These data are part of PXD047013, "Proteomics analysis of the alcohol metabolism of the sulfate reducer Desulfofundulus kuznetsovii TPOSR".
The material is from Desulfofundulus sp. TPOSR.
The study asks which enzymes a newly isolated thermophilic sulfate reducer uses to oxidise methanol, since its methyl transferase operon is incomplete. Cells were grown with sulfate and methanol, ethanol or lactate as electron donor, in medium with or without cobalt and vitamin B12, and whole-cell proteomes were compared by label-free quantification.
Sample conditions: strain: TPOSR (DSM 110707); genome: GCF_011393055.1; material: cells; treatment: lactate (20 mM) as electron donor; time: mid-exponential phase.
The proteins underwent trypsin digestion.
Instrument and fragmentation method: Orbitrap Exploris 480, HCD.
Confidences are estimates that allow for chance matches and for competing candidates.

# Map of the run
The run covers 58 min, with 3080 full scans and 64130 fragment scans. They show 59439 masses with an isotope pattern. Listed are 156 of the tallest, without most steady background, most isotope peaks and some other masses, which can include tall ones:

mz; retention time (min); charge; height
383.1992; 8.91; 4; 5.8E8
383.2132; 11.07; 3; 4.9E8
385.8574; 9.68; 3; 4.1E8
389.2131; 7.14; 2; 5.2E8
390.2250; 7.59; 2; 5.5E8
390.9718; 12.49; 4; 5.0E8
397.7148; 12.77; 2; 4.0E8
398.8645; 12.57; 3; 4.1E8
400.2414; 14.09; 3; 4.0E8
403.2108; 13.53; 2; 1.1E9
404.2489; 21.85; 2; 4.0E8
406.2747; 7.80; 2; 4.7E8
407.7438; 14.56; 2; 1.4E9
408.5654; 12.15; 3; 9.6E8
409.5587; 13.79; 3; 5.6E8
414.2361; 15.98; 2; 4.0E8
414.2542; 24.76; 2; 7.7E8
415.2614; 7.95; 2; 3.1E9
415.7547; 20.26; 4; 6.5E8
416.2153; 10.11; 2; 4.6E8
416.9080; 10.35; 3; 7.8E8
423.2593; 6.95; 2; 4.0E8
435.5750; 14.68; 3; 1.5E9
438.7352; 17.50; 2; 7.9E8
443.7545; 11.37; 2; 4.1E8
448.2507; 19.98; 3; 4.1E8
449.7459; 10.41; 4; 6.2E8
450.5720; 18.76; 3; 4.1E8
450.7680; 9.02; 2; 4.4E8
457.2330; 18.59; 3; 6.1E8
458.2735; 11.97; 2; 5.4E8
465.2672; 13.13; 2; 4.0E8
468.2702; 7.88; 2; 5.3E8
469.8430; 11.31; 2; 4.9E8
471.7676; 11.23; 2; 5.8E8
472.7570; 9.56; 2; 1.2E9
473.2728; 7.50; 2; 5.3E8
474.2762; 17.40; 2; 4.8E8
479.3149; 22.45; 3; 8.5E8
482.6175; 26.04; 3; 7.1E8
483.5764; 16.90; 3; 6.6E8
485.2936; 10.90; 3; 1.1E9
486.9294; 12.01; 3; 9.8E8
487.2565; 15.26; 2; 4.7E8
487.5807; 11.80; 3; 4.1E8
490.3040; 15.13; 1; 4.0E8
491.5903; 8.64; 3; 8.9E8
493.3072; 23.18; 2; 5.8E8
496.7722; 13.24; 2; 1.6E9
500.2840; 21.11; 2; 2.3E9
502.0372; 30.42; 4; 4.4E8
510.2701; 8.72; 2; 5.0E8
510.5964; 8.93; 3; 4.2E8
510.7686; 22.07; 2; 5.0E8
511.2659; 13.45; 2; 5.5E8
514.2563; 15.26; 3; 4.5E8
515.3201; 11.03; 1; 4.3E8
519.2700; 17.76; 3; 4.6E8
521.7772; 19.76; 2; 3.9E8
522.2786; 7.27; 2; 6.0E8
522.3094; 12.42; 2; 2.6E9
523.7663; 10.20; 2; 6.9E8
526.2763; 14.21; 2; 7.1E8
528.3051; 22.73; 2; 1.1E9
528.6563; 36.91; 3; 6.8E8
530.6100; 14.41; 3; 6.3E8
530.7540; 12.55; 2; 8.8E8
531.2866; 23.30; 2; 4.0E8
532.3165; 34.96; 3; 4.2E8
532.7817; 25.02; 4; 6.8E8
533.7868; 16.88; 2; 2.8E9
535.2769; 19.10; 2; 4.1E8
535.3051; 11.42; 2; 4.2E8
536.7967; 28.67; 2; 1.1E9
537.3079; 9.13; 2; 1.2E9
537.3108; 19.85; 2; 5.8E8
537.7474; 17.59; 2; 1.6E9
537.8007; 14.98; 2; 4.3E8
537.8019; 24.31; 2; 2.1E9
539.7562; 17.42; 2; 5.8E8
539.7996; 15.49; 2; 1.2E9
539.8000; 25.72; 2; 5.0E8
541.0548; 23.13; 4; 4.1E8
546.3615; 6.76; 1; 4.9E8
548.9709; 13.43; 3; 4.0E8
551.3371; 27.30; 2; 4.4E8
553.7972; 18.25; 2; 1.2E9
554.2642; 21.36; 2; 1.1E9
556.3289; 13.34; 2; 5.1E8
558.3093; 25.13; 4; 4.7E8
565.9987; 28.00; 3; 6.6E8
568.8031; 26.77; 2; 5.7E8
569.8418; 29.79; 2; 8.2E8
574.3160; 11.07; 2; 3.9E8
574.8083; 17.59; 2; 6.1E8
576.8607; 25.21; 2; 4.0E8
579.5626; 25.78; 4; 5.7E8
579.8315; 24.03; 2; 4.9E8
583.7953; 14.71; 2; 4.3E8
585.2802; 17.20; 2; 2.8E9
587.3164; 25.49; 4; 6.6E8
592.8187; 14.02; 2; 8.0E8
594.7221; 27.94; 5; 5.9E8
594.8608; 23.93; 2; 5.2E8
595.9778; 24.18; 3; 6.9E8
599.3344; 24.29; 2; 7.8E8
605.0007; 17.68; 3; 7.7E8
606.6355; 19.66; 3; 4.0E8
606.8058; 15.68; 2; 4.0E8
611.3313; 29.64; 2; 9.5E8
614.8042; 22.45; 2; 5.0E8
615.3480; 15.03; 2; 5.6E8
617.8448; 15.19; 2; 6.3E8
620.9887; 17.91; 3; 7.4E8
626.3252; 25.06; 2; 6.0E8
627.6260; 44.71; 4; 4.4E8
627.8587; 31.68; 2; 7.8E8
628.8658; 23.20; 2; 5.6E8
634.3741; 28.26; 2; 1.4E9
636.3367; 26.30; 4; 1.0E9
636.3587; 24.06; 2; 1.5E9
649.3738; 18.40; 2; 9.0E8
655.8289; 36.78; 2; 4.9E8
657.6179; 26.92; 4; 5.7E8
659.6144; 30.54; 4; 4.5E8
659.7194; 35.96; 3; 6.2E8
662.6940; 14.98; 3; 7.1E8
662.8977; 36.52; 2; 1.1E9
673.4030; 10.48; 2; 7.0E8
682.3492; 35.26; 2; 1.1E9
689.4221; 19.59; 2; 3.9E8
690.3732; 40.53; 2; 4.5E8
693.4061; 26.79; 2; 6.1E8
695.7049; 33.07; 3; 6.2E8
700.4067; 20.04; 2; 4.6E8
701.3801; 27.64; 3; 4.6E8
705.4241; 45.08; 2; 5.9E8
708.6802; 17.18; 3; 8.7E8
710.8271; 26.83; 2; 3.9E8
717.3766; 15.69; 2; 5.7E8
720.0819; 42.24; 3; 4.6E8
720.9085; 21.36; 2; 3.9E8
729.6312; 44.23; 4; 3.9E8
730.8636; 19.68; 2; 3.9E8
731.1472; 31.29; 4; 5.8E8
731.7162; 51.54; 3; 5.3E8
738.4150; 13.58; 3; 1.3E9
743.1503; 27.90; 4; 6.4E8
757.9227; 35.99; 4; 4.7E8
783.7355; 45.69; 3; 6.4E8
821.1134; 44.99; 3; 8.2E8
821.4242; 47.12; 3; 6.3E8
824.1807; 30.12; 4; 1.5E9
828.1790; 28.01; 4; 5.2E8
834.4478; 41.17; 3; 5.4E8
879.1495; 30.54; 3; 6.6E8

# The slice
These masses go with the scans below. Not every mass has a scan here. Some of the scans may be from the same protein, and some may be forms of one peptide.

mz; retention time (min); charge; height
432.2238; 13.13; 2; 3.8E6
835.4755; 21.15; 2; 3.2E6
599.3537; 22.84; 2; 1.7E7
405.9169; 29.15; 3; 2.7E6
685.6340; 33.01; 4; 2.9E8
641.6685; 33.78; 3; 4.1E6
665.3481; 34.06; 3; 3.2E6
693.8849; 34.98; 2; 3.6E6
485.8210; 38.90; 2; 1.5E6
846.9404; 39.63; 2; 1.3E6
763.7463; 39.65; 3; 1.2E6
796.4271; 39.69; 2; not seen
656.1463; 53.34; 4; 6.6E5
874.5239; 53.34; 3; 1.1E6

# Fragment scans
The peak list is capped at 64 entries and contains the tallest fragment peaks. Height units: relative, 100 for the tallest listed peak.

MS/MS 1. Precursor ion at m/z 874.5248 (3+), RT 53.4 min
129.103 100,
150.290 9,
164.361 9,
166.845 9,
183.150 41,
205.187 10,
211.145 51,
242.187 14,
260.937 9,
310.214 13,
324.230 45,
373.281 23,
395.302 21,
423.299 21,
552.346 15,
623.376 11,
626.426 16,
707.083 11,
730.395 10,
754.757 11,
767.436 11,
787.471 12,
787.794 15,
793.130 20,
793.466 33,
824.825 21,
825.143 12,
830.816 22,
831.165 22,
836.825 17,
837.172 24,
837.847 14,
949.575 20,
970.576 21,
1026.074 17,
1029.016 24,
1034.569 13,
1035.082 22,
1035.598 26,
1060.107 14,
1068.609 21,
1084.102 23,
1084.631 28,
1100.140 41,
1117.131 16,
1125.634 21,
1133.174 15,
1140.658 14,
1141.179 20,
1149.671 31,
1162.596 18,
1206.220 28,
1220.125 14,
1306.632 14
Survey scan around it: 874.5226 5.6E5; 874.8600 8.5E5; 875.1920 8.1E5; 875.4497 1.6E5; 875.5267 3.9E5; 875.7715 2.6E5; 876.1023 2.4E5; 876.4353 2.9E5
Peak labels: a2 183.150, b2 211.145, internal PLV 310.214, b3 324.230, y3 373.281, a4 395.302, b4 423.299, b5 552.346, b6 623.376, y6-H2O 626.426, y23^3 836.825, y17^2 949.575, b10-H2O 1034.569, b20-NH3^2 1060.107, b20^2 1068.609, y20^2 1100.140, y21-H2O^2 1140.658, y21-NH3^2 1141.179, y21^2 1149.671, y22^2 1206.220
Possible identities: {"LPLVEATAQEKETIKNVLASLKLI": "fairly confident, 90%"}

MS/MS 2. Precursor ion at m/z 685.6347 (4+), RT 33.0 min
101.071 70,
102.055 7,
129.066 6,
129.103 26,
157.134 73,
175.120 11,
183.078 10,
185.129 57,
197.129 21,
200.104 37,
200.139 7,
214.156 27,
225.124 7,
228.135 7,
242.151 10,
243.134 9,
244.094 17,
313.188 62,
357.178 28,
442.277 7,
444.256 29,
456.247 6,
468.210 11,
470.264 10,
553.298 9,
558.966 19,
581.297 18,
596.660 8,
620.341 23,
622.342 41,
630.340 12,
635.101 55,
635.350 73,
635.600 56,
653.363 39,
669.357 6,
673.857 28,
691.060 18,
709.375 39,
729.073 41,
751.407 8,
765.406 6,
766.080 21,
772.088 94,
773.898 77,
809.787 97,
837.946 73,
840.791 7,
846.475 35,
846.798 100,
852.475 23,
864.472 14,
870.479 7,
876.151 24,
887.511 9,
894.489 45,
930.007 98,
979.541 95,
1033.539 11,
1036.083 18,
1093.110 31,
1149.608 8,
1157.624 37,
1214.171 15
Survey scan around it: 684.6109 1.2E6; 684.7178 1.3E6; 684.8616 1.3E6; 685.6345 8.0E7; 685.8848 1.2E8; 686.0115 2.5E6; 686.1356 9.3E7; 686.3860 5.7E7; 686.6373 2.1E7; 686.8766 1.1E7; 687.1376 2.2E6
Peak labels: immonium Q 101.071, immonium E 102.055, a2 157.134, y1 175.120, b2 185.129, internal AQ 200.104, internal NI-CO 200.139, internal QI-CO 214.156, internal IE-H2O 225.124, internal NI 228.135, internal QI 242.151, internal IE 243.134, internal EN 244.094, b3 313.188, internal IEN 357.178, y7^2 444.256, internal ENIV 456.247, internal IENI 470.264, y15^3 558.966, y16^3 596.660, y17^3 620.341, y11^2 630.340, y18^3 653.363, b6 669.357, y12^2 673.857, y19^3 691.060, y13^2 709.375, y20^3 729.073, y21^3 772.088, y14^2 773.898, y22^3 809.787, y15^2 837.946, y23^3 852.475, y7-NH3 870.479, y24^3 876.151, y7 887.511, y16^2 894.489, y17^2 930.007, y18^2 979.541, y19^2 1036.083, y20^2 1093.110, y21^2 1157.624, y22^2 1214.171
Possible identities: {"LAQIENIVAIKEASGSLDQVSELRR": "confident, 99%"}

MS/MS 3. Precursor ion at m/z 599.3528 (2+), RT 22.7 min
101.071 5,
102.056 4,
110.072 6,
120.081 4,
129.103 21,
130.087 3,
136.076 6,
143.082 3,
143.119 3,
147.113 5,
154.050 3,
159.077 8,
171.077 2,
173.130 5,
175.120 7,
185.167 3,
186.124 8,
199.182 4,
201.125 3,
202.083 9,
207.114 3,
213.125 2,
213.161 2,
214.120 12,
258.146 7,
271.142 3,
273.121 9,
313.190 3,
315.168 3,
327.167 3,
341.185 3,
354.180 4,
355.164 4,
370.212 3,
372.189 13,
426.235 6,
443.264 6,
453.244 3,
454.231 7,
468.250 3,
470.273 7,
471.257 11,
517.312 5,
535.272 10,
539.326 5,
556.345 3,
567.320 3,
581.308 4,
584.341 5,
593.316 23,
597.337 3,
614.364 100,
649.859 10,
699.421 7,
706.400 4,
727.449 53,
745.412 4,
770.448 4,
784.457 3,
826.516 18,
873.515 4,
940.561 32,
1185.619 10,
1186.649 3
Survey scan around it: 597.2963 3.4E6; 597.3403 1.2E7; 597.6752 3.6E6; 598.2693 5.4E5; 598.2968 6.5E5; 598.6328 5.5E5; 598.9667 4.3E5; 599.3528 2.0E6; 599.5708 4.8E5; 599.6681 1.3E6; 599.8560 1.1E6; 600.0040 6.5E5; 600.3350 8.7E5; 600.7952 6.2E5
Peak labels: b2 159.077, internal TV-CO 173.130, y1 175.120, internal VL-CO 185.167, internal VN-CO 186.124, internal TV 201.125, internal VL 213.161, internal VN 214.120, b3 258.146, internal GVN 271.142, internal VNV 313.190, b4-H2O 354.180, b4-NH3 355.164, internal GVNV 370.212, b4 372.189, a5 443.264, b5-H2O 453.244, b5-NH3 454.231, b5 471.257, y5 517.312, a6 556.345, b6-NH3 567.320, b6 584.341, y6-NH3 597.337, y6 614.364, y7 727.449, y8 826.516, y9 940.561
Possible identities: {"TGVNVLPATVAR": "confident, 99%"}

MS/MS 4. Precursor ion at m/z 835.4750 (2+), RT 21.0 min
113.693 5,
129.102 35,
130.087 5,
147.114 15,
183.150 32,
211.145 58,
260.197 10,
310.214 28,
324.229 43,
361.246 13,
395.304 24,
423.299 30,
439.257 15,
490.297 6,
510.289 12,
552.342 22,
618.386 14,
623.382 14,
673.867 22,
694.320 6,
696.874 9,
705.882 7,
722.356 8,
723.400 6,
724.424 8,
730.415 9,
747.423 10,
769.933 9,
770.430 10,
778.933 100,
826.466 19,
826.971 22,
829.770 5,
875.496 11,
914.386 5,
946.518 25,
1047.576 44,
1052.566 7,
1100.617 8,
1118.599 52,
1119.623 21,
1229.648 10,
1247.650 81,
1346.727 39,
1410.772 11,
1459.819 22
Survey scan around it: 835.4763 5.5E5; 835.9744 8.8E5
Compared with scan 1, the neutral mass is about 951.62 Da lighter. The peaks in common include that scan's b2, b3, b4, b5 and b6. Shifted by that mass, divided by the ion's charge: scan 1's y21^2 to 673.867 (y12^2 here), y22^2 to 730.415 (y13^2 here).
Peak labels: y1-H2O 129.102, y1-NH3 130.087, y1 147.114, a2 183.150, b2 211.145, y2 260.197, internal PLV 310.214, b3 324.229, y3 361.246, a4 395.304, b4 423.299, internal PLVE 439.257, y4 490.297, b5 552.342, y5 618.386, b6 623.382, y12^2 673.867, b13-H2O^2 696.874, b13^2 705.882, b7 724.424, y13^2 730.415, y6 747.423, y14-H2O^2 769.933, y14-NH3^2 770.430, y14^2 778.933, precursor-H2O^2 826.466, precursor-NH3^2 826.971, y7 875.496, y8 946.518, y9 1047.576, b10 1052.566, y10-H2O 1100.617, y10 1118.599, y11-H2O 1229.648, y11 1247.650, y12 1346.727, b13 1410.772, y13 1459.819
Possible identities: {"LPLVEATAQEKETIK": "confident, 99%"}

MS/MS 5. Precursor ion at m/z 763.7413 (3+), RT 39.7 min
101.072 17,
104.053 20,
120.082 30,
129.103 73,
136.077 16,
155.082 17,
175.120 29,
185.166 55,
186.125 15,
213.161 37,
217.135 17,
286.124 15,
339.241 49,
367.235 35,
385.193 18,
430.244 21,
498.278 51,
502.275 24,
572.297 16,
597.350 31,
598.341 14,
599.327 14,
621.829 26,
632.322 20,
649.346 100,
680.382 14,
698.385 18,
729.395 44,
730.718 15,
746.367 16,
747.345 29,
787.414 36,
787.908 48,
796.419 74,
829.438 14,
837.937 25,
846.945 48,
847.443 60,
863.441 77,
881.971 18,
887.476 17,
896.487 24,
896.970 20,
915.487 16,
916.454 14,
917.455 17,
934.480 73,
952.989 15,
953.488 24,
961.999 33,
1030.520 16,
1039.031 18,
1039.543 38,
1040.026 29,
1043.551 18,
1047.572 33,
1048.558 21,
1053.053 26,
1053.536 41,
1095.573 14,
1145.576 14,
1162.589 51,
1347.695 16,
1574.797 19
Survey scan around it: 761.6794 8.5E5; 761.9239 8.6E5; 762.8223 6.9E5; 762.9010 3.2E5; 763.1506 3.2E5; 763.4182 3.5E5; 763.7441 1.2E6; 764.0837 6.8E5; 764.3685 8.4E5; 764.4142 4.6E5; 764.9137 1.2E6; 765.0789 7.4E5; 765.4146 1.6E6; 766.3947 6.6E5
Peak labels: immonium Q 101.072, immonium M 104.053, immonium F 120.082, internal T[Dehydrated]A 155.082, y1 175.120, a2 185.166, internal GK 186.125, b2 213.161, internal T[Dehydrated]AM 286.124, a4 339.241, b4 367.235, internal T[Dehydrated]AMV 385.193, internal PFGK 430.244, b5 498.278, y4 502.275, b6 597.350, b12^2 621.829, y5-NH3 632.322, y5 649.346, b7-H2O 680.382, y20^3 730.718, y6-H2O 746.367, y6-NH3 747.345, y14-H2O^2 787.414, y14-NH3^2 787.908, y14^2 796.419, y15-H2O^2 837.937, y15^2 846.945, y15^2 isotope 847.443, y7 863.441, y16-H2O^2 887.476, y16^2 896.487, y8-NH3 917.455, y8 934.480, y17-H2O^2 952.989, y17-NH3^2 953.488, y17^2 961.999, y19^2 1039.031, y9 1047.572, y20^2 1095.573, y10-NH3 1145.576, y10 1162.589, y12 1347.695, y14-NH3 1574.797
Possible identities: {"VLT[Dehydrated]AMVTPFGKDLAVDFQQAR": "leaning, 80%", "VLTAMVT[Dehydrated]PFGKDLAVDFQQAR": "doubtful, 5%", "none of these": "doubtful, 15%"}
Too few site-determining ions to place the modification firmly.

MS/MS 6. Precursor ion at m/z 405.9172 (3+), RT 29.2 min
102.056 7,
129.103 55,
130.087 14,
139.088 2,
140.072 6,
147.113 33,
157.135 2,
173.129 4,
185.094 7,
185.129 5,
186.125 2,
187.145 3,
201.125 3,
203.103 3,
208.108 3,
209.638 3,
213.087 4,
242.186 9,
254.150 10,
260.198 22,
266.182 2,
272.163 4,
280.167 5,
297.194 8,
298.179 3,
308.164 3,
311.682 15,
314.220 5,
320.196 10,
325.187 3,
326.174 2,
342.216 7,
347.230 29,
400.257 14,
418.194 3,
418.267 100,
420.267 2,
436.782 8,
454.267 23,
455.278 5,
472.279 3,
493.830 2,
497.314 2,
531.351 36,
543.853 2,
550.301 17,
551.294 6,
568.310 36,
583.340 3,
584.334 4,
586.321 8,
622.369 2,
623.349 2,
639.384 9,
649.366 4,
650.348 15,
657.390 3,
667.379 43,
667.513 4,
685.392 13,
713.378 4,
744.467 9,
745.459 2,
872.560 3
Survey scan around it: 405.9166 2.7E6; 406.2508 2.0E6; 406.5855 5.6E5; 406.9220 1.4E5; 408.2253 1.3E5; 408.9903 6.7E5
Peak labels: a1 102.056, y1-H2O 129.103, y1-NH3 130.087, y1 147.113, internal LA-CO 157.135, internal LA 185.129, y4-NH3^2 201.125, a2 203.103, y4^2 209.638, b2-H2O 213.087, y2-H2O 242.186, internal LAS-H2O 254.150, y2 260.198, y5^2 266.182, internal LAS 272.163, b3-H2O 326.174, internal KNV 342.216, y3 347.230, y4-H2O 400.257, y4 418.267, y8^2 436.782, b4-H2O 454.267, b4 472.279, y5 531.351, y10^2 543.853, b5-H2O 568.310, b5 586.321, b6-H2O 667.379, b6 685.392, y7 744.467, y8 872.560
Possible identities: {"ETIKNVLASLK": "confident, 99%"}

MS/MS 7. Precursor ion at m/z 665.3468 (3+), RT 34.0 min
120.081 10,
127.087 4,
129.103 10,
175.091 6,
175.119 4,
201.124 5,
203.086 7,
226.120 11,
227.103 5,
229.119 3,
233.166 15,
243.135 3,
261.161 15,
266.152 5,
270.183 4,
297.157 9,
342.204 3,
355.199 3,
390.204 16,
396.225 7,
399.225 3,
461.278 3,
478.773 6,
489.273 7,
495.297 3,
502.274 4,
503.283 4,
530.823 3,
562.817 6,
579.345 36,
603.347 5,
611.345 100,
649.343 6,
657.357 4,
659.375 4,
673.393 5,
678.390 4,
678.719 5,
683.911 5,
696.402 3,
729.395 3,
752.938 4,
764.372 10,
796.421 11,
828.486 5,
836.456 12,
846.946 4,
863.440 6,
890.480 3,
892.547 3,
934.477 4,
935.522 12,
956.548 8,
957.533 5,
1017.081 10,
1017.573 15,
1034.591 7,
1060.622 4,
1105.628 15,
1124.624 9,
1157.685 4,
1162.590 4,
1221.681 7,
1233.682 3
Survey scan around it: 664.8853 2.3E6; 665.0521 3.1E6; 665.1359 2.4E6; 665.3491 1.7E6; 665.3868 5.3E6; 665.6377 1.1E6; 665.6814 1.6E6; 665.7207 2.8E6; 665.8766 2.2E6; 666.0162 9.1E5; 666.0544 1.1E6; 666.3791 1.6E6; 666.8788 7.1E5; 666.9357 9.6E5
Peak labels: immonium F 120.081, a2 175.091, y1 175.119, b2 203.086, y4 502.274, y5 649.343, y6 764.372, y14^2 796.421, y15^2 846.946, y7 863.440, y8 934.477, y10 1162.590
Possible identities: {"AMVTPFGKDLAVDFQQAR": "fairly confident, 90%"}

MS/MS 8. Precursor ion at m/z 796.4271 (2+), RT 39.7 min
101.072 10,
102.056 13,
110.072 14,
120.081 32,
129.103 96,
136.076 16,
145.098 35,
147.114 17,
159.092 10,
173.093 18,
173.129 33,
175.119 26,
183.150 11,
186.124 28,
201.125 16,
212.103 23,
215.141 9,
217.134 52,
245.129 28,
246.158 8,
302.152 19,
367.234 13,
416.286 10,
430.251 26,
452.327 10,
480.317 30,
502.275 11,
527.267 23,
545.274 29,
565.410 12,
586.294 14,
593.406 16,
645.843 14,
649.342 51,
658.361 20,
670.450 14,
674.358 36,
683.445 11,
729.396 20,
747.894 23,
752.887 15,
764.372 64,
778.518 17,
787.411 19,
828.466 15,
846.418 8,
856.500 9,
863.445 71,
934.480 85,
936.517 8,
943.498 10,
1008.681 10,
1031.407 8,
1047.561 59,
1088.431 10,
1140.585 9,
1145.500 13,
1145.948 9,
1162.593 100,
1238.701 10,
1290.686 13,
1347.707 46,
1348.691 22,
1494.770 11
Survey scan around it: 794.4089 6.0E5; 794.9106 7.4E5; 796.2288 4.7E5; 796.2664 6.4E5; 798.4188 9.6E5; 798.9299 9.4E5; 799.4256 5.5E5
Against scan 7, this peptide measures about 402.18 Da lighter. The peaks in common include that scan's y1, y4, y5, y6, y7, y8 and y10. Moved by the same mass, divided by the ion's charge: that scan's y15^2 to 645.843 (y11^2 here).
Peak labels: immonium Q 101.072, immonium F 120.081, y1 175.119, internal GK 186.124, a2 217.134, b2 245.129, y2 246.158, b3 302.152, b4 430.251, y4 502.275, b5-H2O 527.267, b5 545.274, y11^2 645.843, y5 649.342, b6 658.361, y12^2 674.358, b7 729.396, y13^2 747.894, y6 764.372, precursor-H2O^2 787.411, b8 828.466, y7-NH3 846.418, y7 863.445, y8 934.480, b9 943.498, y9 1047.561, y10 1162.593, y11 1290.686, y12 1347.707, y13 1494.770
Possible identities: {"PFGKDLAVDFQQAR": "fairly confident, 90%"}

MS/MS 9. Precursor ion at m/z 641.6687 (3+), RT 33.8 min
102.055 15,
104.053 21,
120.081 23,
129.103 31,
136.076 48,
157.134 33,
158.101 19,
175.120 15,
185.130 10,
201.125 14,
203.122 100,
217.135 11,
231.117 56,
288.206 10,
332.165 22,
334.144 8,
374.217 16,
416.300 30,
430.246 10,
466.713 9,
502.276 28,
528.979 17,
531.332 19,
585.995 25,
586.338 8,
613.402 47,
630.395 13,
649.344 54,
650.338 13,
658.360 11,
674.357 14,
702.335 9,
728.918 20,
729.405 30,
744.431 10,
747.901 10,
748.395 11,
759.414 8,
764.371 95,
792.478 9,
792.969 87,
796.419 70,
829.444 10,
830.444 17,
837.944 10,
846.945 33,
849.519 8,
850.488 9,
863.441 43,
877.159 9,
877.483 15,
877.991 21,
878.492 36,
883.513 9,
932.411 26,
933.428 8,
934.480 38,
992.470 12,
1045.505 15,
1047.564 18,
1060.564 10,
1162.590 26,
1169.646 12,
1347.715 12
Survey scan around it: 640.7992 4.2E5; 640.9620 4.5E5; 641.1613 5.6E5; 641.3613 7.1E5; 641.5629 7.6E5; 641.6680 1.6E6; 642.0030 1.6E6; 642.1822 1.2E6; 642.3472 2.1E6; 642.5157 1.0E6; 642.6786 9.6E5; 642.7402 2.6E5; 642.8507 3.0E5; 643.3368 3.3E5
Compared with scan 7, this peptide measures about 71.03 Da lighter. The peaks in common include that scan's y4, y5, y6, y7, y8, y10, y14^2 and y15^2.
Peak labels: immonium M 104.053, immonium F 120.081, internal LA-CO 157.134, y1 175.120, internal LA 185.130, internal VT 201.125, a2 203.122, b2 231.117, b3 332.165, y3 374.217, internal PFGK 430.246, y4 502.276, y5 649.344, internal PFGKDL 658.360, y12^2 674.357, y13^2 747.901, y6 764.371, y14^2 796.419, y15-H2O^2 837.944, y15^2 846.945, y7 863.441, y8 934.480, y9 1047.564, b10 1060.564, y10 1162.590, y12 1347.715
Possible identities: {"MVTPFGKDLAVDFQQAR": "confident, 99%"}

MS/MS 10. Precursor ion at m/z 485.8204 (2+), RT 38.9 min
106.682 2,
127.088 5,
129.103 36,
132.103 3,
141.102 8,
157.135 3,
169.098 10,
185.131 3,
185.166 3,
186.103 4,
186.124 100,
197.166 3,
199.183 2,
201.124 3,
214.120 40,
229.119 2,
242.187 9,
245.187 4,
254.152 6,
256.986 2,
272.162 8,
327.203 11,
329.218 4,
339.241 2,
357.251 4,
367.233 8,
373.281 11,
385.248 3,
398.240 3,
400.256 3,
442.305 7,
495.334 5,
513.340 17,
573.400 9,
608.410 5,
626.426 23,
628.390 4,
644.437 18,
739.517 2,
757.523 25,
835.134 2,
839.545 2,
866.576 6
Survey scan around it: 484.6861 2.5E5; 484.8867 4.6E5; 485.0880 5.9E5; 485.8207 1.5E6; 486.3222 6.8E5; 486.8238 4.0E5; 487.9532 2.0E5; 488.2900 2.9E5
Peak labels: y1 132.103, internal LA-CO 157.135, internal LA 185.131, a2 186.124, internal SL 201.124, b2 214.120, internal LK 242.187, y2 245.187, internal LAS-H2O 254.152, internal LAS 272.162, b3 327.203, internal SLK 329.218, y3 373.281, internal LASL 385.248, b4 398.240, internal ASLK 400.256, internal SLKL 442.305, y5 573.400, y6-H2O 626.426, y6 644.437, y7-H2O 739.517, y7 757.523, b8 839.545
Possible identities: {"NVLASLKLI": "confident, 99%"}

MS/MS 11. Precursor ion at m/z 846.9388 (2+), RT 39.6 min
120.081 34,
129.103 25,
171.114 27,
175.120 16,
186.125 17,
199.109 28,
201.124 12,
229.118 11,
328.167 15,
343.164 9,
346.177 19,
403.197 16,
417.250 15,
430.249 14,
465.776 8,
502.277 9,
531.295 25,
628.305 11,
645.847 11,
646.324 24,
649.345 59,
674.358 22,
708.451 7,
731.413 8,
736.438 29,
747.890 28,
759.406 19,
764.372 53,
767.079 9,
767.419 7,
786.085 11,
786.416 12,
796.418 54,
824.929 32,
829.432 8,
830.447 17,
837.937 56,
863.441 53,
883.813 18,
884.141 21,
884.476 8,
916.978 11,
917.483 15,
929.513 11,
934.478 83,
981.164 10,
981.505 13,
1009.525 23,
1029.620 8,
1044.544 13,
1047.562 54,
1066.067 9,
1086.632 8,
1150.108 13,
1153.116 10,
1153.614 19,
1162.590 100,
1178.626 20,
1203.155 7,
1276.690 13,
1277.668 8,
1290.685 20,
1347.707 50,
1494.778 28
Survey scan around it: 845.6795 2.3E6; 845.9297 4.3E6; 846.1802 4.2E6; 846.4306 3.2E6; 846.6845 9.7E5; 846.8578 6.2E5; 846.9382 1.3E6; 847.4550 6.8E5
Compared with scan 8, this peptide measures about 101.02 Da heavier. Recurring here: that scan's y9, y10, y11, y11^2, y12, y12^2, y13 and y13^2. Moved by the same mass: scan 8's b9 to 1044.544 (b10 here).
Peak labels: immonium F 120.081, a2 171.114, y1 175.120, internal GK 186.125, b2 199.109, internal DL-CO 201.124, internal DL 229.118, b3-H2O 328.167, b3 346.177, b4 403.197, internal PFGK 430.249, y4 502.277, b5 531.295, y11^2 645.847, b6 646.324, y5 649.345, y12^2 674.358, a7 731.413, y13^2 747.890, b7 759.406, y6 764.372, y14^2 796.418, b8 830.447, precursor-H2O^2 837.937, y7 863.441, b9 929.513, y8 934.478, b10 1044.544, y9 1047.562, y10 1162.590, y11 1290.685, y12 1347.707, y13 1494.778
Possible identities: {"TPFGKDLAVDFQQAR": "confident, 99%"}

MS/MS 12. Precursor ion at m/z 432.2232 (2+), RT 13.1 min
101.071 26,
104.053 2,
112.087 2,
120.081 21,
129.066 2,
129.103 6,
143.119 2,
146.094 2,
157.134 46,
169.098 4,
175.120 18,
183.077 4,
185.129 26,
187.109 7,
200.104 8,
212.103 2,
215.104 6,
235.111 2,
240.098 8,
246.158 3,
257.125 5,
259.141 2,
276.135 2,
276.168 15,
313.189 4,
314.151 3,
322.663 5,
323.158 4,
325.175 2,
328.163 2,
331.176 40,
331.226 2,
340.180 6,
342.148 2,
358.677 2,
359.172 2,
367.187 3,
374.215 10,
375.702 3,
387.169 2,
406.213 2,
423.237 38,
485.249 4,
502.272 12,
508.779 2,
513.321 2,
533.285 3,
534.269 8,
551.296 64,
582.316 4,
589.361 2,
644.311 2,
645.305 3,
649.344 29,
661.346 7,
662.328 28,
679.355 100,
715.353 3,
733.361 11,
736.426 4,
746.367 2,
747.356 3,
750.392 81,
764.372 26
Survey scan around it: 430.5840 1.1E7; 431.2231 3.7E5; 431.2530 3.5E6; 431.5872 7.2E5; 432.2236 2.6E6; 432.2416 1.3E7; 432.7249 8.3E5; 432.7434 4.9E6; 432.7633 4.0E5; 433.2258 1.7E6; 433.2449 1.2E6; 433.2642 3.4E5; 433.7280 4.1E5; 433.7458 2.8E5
Against scan 8, the neutral mass is about 728.41 Da lighter. Recurring here: that scan's y1, y2, y4, y5 and y6.
Peak labels: immonium Q 101.071, immonium R-NH3 112.087, immonium F 120.081, y1 175.120, a2 187.109, b2 215.104, y2 246.158, y5^2 325.175, y3 374.215, y4-NH3 485.249, y4 502.272, y5 649.344, y6-H2O 746.367, y6 764.372
Possible identities: {"VDFQQAR": "confident, 99%"}

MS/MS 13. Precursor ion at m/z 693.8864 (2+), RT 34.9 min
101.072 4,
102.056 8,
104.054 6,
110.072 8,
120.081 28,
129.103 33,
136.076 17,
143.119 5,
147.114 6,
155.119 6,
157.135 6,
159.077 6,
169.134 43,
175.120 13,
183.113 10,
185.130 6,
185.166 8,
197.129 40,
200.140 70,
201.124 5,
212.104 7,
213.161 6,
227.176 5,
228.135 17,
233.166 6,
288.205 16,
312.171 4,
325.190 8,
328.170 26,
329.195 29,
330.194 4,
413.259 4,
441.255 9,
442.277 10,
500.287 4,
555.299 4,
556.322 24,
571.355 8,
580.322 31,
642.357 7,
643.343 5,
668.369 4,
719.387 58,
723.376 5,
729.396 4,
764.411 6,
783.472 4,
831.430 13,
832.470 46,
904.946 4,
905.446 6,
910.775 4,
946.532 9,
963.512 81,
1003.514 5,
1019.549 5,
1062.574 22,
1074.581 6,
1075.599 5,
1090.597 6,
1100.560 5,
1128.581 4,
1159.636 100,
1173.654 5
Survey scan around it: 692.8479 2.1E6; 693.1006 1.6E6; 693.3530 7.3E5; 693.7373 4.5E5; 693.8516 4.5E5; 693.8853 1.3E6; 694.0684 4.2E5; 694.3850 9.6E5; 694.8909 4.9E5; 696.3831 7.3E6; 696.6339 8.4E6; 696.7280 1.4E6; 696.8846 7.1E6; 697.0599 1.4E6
Peak labels: immonium M 104.054, immonium Y 136.076, internal PV-CO 169.134, y1 175.120, internal PV 197.129, a2 200.140, b2 228.135, y3-NH3 312.171, b3 325.190, internal PVM 328.170, y3 329.195, internal LPVM 441.255, y4 442.277, b5 555.299, y5 556.322, y10^2 580.322, y6 719.387, y7 832.470, y8 963.512, y9 1062.574, y10 1159.636
Possible identities: {"NLPVMLYNIPGR": "confident, 99%"}

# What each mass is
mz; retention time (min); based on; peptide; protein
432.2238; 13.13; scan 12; VDFQQAR; dapA
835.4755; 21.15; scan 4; LPLVEATAQEKETIK; dapA
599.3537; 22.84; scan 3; TGVNVLPATVAR; dapA
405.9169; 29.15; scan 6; ETIKNVLASLK; dapA
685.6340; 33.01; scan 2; LAQIENIVAIKEASGSLDQVSELRR; dapA
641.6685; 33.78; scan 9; MVTPFGKDLAVDFQQAR; dapA
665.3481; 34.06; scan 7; AMVTPFGKDLAVDFQQAR; dapA
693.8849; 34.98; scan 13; NLPVMLYNIPGR; dapA
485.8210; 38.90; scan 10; NVLASLKLI; dapA
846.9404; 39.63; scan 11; TPFGKDLAVDFQQAR; dapA
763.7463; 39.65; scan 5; VLT[Dehydrated]AMVTPFGKDLAVDFQQAR (site uncertain); dapA
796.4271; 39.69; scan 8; PFGKDLAVDFQQAR; dapA
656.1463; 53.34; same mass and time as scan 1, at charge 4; LPLVEATAQEKETIKNVLASLKLI; dapA
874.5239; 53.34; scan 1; LPLVEATAQEKETIKNVLASLKLI; dapA

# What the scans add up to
- Scans 1, 2, 3, 4, 5, 6, 7, 8, 9, 10, 11, 12 and 13: 13 peptides of 4-hydroxy-tetrahydrodipicolinate synthase (dapA, A0A1M6B6J5, Desulfofundulus thermosubterraneus). These scans cover residues 8-28, 130-178 and 271-294 of its 294 residues.